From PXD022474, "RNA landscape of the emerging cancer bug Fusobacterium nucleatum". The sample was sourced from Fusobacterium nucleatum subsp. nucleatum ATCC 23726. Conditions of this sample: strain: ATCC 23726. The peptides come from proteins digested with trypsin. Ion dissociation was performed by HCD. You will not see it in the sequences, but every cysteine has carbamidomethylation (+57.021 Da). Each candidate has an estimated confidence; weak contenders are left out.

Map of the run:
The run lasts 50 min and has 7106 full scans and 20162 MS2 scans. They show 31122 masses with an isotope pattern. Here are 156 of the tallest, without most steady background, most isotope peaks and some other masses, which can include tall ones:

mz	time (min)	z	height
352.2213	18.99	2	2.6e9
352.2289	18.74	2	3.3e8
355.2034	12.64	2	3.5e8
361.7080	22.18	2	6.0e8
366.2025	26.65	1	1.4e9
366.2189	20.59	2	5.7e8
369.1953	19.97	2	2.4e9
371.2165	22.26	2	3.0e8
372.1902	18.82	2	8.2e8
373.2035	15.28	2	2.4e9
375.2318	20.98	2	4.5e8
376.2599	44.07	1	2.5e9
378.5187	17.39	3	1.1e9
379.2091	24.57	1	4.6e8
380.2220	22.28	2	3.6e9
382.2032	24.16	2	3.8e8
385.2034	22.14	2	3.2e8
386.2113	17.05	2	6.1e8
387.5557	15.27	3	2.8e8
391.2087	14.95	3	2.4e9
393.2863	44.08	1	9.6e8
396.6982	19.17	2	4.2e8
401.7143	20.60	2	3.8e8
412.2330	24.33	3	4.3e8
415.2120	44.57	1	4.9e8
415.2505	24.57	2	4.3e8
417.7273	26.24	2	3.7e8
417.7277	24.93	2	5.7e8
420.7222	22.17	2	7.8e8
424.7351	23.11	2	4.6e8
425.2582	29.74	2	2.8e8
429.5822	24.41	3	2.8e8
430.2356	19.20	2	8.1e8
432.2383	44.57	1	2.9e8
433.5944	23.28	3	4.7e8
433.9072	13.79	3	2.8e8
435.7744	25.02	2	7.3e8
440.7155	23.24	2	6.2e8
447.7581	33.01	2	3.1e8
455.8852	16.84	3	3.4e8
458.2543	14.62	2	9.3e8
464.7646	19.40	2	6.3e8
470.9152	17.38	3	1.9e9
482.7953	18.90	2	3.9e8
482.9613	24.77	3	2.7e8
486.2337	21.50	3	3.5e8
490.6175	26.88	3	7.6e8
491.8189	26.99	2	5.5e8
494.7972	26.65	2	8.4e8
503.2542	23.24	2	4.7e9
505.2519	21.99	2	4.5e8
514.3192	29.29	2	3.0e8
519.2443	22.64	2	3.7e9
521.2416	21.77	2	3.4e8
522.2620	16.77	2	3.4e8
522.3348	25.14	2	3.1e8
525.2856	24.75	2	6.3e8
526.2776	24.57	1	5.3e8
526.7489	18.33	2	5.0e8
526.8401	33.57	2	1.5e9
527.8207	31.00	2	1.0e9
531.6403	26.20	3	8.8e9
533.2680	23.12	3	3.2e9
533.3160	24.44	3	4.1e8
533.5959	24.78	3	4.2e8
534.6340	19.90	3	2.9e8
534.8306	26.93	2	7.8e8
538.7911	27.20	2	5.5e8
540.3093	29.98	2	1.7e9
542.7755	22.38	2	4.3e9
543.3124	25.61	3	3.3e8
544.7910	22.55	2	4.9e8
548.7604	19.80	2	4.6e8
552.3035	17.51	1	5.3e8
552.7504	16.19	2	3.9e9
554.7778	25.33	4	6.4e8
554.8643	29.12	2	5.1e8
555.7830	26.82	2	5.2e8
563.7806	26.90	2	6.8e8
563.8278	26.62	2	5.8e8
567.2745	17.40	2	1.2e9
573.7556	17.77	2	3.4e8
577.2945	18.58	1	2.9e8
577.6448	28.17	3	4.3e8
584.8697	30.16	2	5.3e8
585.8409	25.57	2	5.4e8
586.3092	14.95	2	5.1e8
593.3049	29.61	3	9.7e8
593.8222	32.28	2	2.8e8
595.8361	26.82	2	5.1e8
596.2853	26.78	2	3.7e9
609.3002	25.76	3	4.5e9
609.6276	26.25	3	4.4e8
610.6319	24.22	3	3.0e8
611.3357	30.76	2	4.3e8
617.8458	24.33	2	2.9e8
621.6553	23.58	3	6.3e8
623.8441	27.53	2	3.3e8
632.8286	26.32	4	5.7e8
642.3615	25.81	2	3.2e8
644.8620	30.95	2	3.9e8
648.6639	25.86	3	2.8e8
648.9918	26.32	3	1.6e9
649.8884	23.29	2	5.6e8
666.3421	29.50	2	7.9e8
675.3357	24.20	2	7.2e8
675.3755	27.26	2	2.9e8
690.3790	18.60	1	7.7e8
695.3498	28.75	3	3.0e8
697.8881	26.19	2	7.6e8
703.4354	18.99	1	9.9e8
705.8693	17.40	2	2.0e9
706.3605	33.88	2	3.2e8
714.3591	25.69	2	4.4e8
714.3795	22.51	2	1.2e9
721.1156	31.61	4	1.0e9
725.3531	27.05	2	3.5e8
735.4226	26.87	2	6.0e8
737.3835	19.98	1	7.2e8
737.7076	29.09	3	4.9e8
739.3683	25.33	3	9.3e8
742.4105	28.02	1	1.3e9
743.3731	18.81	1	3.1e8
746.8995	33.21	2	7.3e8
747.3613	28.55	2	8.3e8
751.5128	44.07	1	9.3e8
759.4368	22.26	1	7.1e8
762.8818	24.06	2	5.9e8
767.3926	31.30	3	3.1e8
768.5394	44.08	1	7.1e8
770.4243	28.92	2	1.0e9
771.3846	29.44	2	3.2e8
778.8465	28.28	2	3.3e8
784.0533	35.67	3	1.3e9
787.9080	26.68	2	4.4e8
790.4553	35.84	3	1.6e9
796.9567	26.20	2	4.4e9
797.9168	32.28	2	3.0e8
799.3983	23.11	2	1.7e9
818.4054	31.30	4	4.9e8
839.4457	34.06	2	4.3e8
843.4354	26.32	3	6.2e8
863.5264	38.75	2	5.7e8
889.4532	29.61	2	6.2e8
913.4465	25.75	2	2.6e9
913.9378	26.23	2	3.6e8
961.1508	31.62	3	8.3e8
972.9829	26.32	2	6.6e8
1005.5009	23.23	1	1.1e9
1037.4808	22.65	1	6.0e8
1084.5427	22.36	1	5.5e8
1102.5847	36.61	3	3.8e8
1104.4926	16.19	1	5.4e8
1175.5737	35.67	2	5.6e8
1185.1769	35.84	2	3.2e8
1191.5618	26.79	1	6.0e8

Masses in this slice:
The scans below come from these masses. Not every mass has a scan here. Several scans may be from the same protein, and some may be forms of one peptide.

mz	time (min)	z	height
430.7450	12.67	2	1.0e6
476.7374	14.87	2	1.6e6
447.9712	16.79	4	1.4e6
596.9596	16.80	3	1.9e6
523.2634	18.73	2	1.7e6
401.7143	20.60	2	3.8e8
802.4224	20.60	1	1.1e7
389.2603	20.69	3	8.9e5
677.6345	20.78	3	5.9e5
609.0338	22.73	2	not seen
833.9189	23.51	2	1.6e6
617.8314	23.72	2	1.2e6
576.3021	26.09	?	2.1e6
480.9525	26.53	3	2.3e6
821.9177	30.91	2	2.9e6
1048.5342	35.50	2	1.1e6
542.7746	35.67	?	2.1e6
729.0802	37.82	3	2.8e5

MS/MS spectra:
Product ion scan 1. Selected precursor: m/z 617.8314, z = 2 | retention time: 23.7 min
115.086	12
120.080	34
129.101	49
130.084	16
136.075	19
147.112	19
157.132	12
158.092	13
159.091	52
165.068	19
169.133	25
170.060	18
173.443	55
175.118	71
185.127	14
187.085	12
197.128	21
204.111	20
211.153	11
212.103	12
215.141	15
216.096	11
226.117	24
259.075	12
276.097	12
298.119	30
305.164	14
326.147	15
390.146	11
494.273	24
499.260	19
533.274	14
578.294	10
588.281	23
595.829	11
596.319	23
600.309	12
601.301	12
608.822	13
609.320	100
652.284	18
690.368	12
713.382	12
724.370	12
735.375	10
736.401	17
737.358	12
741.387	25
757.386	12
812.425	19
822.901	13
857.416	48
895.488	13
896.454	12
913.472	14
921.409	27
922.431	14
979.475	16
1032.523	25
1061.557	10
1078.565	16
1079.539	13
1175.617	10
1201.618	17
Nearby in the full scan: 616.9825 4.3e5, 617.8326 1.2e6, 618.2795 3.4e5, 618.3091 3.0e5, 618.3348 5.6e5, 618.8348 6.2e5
Interpreted peaks:
y1 +R: 175.118
y4 +ATF: 494.273
y6 +IE: 736.401
y8 +NE: 979.475
y9 +V: 1078.565
b4: 499.260
b6 +IE: 741.387
b7 +A: 812.425
b8 +T: 913.472
y1-NH3: 158.092
y2-NH3: 305.164
b6-NH3: 724.370
b8-NH3: 896.454
p-H2O++: 608.822
p-NH3++: 609.320
immonium F: 120.080
Matches: {"RVNEIEATFR": 0.99}
From: Iron permease FTR1 family (HMPREF0397_0431, D5RB46)

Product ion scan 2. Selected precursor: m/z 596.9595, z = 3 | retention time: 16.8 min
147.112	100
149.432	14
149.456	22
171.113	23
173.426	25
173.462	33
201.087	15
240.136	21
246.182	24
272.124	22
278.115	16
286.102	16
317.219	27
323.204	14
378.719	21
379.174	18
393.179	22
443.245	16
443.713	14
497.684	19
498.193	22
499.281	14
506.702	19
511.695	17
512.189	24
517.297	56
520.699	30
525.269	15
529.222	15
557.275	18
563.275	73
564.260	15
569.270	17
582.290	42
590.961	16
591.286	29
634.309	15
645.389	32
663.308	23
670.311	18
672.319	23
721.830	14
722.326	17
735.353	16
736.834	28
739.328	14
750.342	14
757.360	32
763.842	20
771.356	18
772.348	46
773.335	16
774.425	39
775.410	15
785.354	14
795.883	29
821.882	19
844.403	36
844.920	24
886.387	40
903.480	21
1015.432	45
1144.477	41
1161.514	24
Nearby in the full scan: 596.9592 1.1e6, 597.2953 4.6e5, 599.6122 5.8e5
Interpreted peaks:
y1 +K: 147.112
y2 +V: 246.182
y3 +A: 317.219
y5 +AE: 517.297
y6 +K: 645.389
y6++: 323.204
y7 +E: 774.425
y8 +E: 903.480
y14++: 795.883
y15++ +P: 844.403
y15+++: 563.275
b6: 670.311
b7 +S: 757.360
b7++: 379.174
b8 +E: 886.387
b9 +E: 1015.432
b10 +E: 1144.477
b12++ +KA: 672.319
b13++ +E: 736.834
b14++ +A: 772.348
b15++ +V: 821.882
y5-H2O: 499.281
y7-H2O++: 378.719
y8-H2O++: 443.245
b7-H2O: 739.328
b12-H2O++: 663.308
b14-NH3++: 763.842
a2: 171.113
p-H2O+++: 590.961
p-NH3+++: 591.286
internal-AE: 201.087
internal-AEA: 272.124
internal-PGREE: 569.270
Matches: {"TPGREESEEEKAEAVK": 0.99}
From: PTS system, N-acetylglucosamine-specific IIBC component (nagE, D5REM5)

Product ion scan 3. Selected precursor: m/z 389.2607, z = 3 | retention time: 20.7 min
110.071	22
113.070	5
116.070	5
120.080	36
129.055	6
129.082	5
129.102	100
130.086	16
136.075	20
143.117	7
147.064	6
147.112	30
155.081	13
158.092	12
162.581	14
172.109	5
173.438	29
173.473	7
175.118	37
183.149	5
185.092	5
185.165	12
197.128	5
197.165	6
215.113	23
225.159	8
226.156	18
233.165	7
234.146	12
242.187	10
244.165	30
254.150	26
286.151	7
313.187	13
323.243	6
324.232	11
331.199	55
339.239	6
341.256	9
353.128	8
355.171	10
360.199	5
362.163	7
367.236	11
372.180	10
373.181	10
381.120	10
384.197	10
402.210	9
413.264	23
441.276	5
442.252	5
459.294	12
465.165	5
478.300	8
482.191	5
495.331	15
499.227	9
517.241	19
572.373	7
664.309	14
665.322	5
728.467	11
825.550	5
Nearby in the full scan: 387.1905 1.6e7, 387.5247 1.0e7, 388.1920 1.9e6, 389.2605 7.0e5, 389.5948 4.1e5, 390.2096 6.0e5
Interpreted peaks:
y1 +K: 147.112
y2 +S: 234.146
y3 +P: 331.199
y4 +K: 459.294
y5 +L: 572.373
y7 +GV: 728.467
y8++ +P: 413.264
b2 +KL: 242.187
b3 +V: 341.256
b5 +PG: 495.331
y1-H2O: 129.102
y1-NH3: 130.086
y3-H2O: 313.187
b2-NH3: 225.159
b3-H2O: 323.243
b3-NH3: 324.232
b5-NH3: 478.300
internal-VPG: 254.150
internal-LKP: 339.239
internal-LVPG: 367.236
Matches: {"KLVPGVLKPSK": 0.99}
From: PTS system, N-acetylglucosamine-specific IIBC component (nagE, D5REM5)

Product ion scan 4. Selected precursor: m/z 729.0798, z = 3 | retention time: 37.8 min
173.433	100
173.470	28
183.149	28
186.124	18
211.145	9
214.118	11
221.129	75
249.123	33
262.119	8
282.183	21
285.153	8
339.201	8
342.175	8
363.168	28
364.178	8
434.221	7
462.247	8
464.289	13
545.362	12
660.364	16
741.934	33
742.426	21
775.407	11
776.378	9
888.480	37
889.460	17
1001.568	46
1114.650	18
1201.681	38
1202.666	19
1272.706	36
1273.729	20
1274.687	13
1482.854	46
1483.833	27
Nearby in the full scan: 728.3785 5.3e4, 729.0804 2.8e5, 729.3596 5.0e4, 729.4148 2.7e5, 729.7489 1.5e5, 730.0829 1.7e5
Interpreted peaks:
y5: 660.364
y6 +D: 775.407
y7 +I: 888.480
y8 +I: 1001.568
y9 +I: 1114.650
y10 +S: 1201.681
y11 +A: 1272.706
y13 +PI: 1482.854
y13++: 741.934
b2 +TF: 249.123
b3 +N: 363.168
a2: 221.129
internal-LP-CO: 183.149
internal-NV-CO: 186.124
internal-LP: 211.145
internal-NV: 214.118
internal-FN: 262.119
internal-PIA: 282.183
internal-AGLP: 339.201
Matches: {"TFNVAGLPIASIIIDDEKLR": 0.99}
From: cysteine-S-conjugate beta-lyase (malY, D5RBJ3)

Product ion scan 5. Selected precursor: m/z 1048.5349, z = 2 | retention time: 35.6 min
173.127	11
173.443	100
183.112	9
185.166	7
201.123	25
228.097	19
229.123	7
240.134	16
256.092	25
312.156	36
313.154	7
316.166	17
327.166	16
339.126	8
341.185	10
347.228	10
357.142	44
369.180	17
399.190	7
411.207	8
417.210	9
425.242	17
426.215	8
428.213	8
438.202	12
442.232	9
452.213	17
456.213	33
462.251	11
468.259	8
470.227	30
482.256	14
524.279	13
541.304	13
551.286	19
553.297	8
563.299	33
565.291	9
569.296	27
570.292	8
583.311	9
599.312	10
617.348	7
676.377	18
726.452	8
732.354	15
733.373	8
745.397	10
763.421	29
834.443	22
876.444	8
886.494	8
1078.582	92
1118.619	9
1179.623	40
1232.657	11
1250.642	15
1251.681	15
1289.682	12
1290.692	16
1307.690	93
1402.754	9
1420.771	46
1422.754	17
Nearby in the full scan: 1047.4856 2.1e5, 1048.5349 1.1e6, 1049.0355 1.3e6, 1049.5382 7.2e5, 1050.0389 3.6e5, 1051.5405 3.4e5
Interpreted peaks: -
Matches: unknown

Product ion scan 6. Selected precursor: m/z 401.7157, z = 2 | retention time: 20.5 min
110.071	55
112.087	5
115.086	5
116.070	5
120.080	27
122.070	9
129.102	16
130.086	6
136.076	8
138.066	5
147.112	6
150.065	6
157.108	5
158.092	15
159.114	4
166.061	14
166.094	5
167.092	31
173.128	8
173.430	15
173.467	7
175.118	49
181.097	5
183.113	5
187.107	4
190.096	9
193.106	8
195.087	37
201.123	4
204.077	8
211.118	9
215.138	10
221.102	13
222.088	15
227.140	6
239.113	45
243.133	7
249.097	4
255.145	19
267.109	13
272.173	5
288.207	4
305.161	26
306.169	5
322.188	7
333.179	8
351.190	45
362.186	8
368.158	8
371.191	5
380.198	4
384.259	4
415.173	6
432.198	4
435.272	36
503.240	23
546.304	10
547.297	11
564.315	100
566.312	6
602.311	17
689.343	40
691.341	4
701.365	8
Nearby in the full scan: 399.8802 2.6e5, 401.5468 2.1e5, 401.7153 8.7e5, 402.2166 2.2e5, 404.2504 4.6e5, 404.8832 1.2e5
Interpreted peaks:
y1 +R: 175.118
y2 +P: 272.173
y3 +C: 432.198
y4 +A: 503.240
y5 +V: 602.311
y6 +S: 689.343
b2 +IS: 201.123
y1-H2O: 157.108
y1-NH3: 158.092
y2-NH3: 255.145
y3-NH3: 415.173
b2-H2O: 183.113
a2: 173.128
immonium R-NH3: 112.087
Matches: {"ISVACPR": 0.99}
From: cysteine-S-conjugate beta-lyase (malY, D5RBJ3)

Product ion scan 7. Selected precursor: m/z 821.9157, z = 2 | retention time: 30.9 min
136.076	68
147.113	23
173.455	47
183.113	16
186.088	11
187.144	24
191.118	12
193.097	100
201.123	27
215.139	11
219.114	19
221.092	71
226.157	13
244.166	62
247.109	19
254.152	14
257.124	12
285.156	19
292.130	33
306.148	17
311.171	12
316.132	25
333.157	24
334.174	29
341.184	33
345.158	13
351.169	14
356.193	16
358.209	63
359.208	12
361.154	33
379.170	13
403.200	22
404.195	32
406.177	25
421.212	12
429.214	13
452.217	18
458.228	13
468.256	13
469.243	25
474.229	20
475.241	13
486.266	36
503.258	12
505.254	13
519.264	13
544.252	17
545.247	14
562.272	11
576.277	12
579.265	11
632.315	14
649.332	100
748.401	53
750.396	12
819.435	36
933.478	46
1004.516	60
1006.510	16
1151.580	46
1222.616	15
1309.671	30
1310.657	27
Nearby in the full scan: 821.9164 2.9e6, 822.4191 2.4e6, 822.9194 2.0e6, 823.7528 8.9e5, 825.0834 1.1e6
Interpreted peaks:
y1 +K: 147.113
y2 +P: 244.166
y3 +N: 358.209
y4 +Q: 486.266
y5 +Y: 649.332
y6 +V: 748.401
y7 +A: 819.435
y8 +N: 933.478
y9 +A: 1004.516
y10 +F: 1151.580
y11 +A: 1222.616
y12 +S: 1309.671
b2 +GY: 221.092
b3 +I: 334.174
b4 +S: 421.212
y2-H2O: 226.157
y3-NH3: 341.184
y4-H2O: 468.256
y4-NH3: 469.243
y5-NH3: 632.315
b4-H2O: 403.200
b5-H2O: 474.229
a2: 193.097
internal-IS-H2O: 183.113
internal-AN: 186.088
internal-AF-CO: 191.118
internal-IS: 201.123
internal-AF: 219.114
internal-ANA: 257.124
internal-NAV: 285.156
internal-YQ: 292.130
internal-FAN: 333.157
internal-ANAV: 356.193
internal-AFAN: 404.195
immonium Y: 136.076
Matches: {"GYISAFANAVYQNPK": 0.99}
From: Glutaconyl-CoA decarboxylase subunit alpha (gcdA, D5RC23)

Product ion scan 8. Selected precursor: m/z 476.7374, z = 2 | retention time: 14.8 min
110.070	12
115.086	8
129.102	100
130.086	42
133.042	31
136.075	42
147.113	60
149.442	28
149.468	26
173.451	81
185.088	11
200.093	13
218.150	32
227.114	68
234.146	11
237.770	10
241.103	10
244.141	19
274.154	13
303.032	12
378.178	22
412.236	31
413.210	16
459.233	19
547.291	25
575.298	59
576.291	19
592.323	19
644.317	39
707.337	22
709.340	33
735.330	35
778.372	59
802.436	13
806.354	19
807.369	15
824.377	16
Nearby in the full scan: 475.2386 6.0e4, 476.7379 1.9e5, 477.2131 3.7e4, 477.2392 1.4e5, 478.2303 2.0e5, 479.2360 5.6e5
Interpreted peaks:
y1 +K: 147.113
y2 +A: 218.150
y3 +C: 378.178
y6 +PAY: 709.340
b2 +SR: 244.141
b4 +PA: 412.236
b5 +Y: 575.298
b6 +C: 735.330
b7 +A: 806.354
y1-H2O: 129.102
y1-NH3: 130.086
b2-NH3: 227.114
a7: 778.372
immonium C(cam): 133.042
immonium Y: 136.075
Matches: {"SRPAYCAK": 0.98}
From: Glutaconyl-CoA decarboxylase subunit alpha (gcdA, D5RC23)

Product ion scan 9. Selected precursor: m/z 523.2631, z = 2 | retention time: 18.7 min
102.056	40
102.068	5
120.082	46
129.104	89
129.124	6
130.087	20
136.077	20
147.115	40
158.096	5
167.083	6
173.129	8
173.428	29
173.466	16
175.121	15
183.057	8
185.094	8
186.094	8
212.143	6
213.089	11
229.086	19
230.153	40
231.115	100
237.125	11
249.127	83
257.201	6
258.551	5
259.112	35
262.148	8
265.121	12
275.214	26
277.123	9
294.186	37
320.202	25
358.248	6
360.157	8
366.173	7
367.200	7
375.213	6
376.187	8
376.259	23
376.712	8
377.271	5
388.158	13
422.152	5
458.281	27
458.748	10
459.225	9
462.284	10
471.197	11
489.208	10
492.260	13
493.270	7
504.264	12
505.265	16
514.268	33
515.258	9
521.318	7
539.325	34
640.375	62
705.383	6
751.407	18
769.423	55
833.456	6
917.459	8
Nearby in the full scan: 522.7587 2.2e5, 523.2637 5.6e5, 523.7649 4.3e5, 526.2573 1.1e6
Interpreted peaks:
y1 +K: 147.115
y2 +K: 275.214
y3 +T: 376.259
y4 +Y: 539.325
y5 +T: 640.375
y6 +E: 769.423
y7++ +F: 458.748
b2 +EF: 277.123
y1-H2O: 129.104
y1-NH3: 130.087
y2-H2O: 257.201
y3-H2O: 358.248
y4-H2O: 521.318
y6-H2O: 751.407
b2-H2O: 259.112
b3-H2O: 388.158
b4-H2O: 489.208
a1: 102.056
a2: 249.127
p-H2O++: 514.268
internal-TK-H2O: 212.143
internal-TK: 230.153
internal-TY-CO: 237.125
internal-TY: 265.121
internal-TYT: 366.173
immonium F: 120.082
immonium Y: 136.077
Matches: {"EFETYTKK": 0.99}
From: Glutaconyl-CoA decarboxylase subunit alpha (gcdA, D5RC23)

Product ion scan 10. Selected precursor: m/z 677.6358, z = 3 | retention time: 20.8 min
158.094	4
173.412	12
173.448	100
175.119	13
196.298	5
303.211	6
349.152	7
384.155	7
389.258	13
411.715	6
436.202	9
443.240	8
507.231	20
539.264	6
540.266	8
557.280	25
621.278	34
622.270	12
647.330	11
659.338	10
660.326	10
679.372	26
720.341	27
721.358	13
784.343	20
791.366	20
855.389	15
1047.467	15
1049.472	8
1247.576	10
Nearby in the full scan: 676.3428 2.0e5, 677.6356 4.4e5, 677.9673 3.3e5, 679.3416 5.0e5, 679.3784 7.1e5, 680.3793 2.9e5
Interpreted peaks:
y1 +R: 175.119
y3 +M[Oxidation]N: 436.202
y4 +A: 507.231
y5 +N: 621.278
y6 +Y: 784.343
y7 +A: 855.389
b3 +KFI: 389.258
b5 +EE: 647.330
b9: 1047.467
b11 +EA: 1247.576
y1-NH3: 158.094
y4-CH4SO: 443.240
y5-CH4SO: 557.280
y6-CH4SO: 720.341
y6-NH3++: 384.155
internal-AYN: 349.152
Matches: {"KFIEEGNNDEAYNAM[Oxidation]NR": 0.99}
From: Iron permease FTR1 family (HMPREF0397_0431, D5RB46)

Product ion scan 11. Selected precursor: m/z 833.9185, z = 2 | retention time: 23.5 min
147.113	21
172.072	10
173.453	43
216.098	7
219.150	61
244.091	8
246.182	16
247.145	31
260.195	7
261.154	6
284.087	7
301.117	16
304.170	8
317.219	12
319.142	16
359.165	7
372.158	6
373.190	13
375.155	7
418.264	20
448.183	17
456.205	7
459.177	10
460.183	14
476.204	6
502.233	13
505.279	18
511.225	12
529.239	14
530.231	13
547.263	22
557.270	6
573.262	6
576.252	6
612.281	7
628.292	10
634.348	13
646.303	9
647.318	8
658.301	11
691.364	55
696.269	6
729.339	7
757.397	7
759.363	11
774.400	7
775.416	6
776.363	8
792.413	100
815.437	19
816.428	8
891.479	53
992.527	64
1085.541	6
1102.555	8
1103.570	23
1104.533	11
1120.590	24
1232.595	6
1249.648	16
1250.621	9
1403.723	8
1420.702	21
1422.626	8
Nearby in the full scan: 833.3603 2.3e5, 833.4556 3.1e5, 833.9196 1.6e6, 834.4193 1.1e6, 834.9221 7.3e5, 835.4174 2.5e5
Interpreted peaks:
y1 +K: 147.113
y2 +V: 246.182
y3 +A: 317.219
y4 +T: 418.264
y6 +SE: 634.348
y7 +G: 691.364
y8 +T: 792.413
y9 +V: 891.479
y10 +T: 992.527
y11 +Q: 1120.590
y12 +E: 1249.648
y14 +GN: 1420.702
b2 +VF: 247.145
b3 +G: 304.170
b7: 776.363
y8-H2O: 774.400
y11-NH3: 1103.570
y12-NH3: 1232.595
b5-H2O: 529.239
b5-NH3: 530.231
a2: 219.150
internal-GN: 172.072
internal-GNE: 301.117
internal-FGN: 319.142
internal-TGSE: 375.155
internal-FGNE: 448.183
Matches: {"VFGNEQTVTGSETAVK": 0.99}
From: Iron permease FTR1 family (HMPREF0397_0431, D5RB46)

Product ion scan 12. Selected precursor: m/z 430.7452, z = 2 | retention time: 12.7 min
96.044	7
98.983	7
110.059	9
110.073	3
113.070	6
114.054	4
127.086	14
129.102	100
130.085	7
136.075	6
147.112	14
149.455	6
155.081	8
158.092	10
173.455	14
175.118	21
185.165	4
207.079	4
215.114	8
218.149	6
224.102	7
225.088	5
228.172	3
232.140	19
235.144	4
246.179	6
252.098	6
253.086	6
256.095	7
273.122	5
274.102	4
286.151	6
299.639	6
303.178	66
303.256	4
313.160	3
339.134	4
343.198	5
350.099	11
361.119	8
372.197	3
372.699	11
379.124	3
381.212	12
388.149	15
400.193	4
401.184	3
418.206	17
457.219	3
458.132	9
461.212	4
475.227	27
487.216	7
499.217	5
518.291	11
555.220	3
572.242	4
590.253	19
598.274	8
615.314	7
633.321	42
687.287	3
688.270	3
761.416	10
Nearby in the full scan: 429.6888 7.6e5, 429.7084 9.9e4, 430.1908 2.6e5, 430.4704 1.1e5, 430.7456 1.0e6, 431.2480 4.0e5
Interpreted peaks:
y1 +K: 147.112
y2 +V: 246.179
y5 +SAN: 518.291
y6 +D: 633.321
y7 +K: 761.416
y7++: 381.212
b2 +VK: 228.172
b3 +D: 343.198
b6 +SAN: 615.314
y1-H2O: 129.102
y1-NH3: 130.085
y7-NH3++: 372.699
b6-NH3: 598.274
internal-DSA-H2O: 256.095
internal-SAN: 273.122
internal-DSA: 274.102
internal-DSAN: 388.149
Matches: {"VKDSANVK": 0.98}
From: PTS system, N-acetylglucosamine-specific IIBC component (nagE, D5REM5)

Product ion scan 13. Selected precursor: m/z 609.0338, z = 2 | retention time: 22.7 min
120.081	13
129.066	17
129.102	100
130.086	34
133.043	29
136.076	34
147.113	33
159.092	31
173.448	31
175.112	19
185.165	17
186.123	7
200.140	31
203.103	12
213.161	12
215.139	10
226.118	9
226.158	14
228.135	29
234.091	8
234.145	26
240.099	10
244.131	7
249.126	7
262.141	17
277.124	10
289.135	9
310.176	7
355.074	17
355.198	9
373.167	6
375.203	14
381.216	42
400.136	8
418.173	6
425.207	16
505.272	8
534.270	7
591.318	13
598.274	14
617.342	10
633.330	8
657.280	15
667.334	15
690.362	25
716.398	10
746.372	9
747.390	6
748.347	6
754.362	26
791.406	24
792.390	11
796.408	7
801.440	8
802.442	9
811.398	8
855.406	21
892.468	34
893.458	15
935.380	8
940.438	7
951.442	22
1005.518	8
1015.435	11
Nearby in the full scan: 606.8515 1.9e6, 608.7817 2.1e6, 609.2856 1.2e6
Interpreted peaks: -
Matches: none found

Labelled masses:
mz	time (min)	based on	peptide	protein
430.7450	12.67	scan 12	VKDSANVK	nagE
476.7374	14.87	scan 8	SRPAYCAK	gcdA
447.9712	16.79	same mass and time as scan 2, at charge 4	TPGREESEEEKAEAVK	nagE
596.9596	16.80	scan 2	TPGREESEEEKAEAVK	nagE
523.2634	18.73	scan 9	EFETYTKK	gcdA
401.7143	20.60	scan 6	ISVACPR	malY
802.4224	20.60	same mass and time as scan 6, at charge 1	ISVACPR	malY
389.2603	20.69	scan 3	KLVPGVLKPSK	nagE
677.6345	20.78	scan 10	KFIEEGNNDEAYNAM[Oxidation]NR	Iron permease FTR1 family (D5RB46)
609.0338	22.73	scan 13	unassigned	-
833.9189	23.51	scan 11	VFGNEQTVTGSETAVK	Iron permease FTR1 family (D5RB46)
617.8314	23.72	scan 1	RVNEIEATFR	Iron permease FTR1 family (D5RB46)
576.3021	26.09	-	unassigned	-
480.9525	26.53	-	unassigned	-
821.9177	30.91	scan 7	GYISAFANAVYQNPK	gcdA
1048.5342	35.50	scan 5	unassigned	-
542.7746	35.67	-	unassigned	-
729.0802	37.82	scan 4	TFNVAGLPIASIIIDDEKLR	malY

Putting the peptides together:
- Scans 1, 10 and 11: 3 peptides of Iron permease FTR1 family (HMPREF0397_0431, D5RB46). These scans cover residues 56-72, 95-104 and 155-170 of its 443 residues.
- Scans 2, 3 and 12: 3 peptides of PTS system, N-acetylglucosamine-specific IIBC component (nagE, D5REM5). These scans cover residues 391-406, 442-449 and 455-465 of its 489 residues.
- Scans 4 and 6: 2 peptides of cysteine-S-conjugate beta-lyase (malY, D5RBJ3). These scans cover residues 238-257 and 369-375 of its 398 residues.
- Scans 7, 8 and 9: 3 peptides of Glutaconyl-CoA decarboxylase subunit alpha (gcdA, D5RC23). These scans cover residues 525-532, 547-561 and 577-584 of its 584 residues.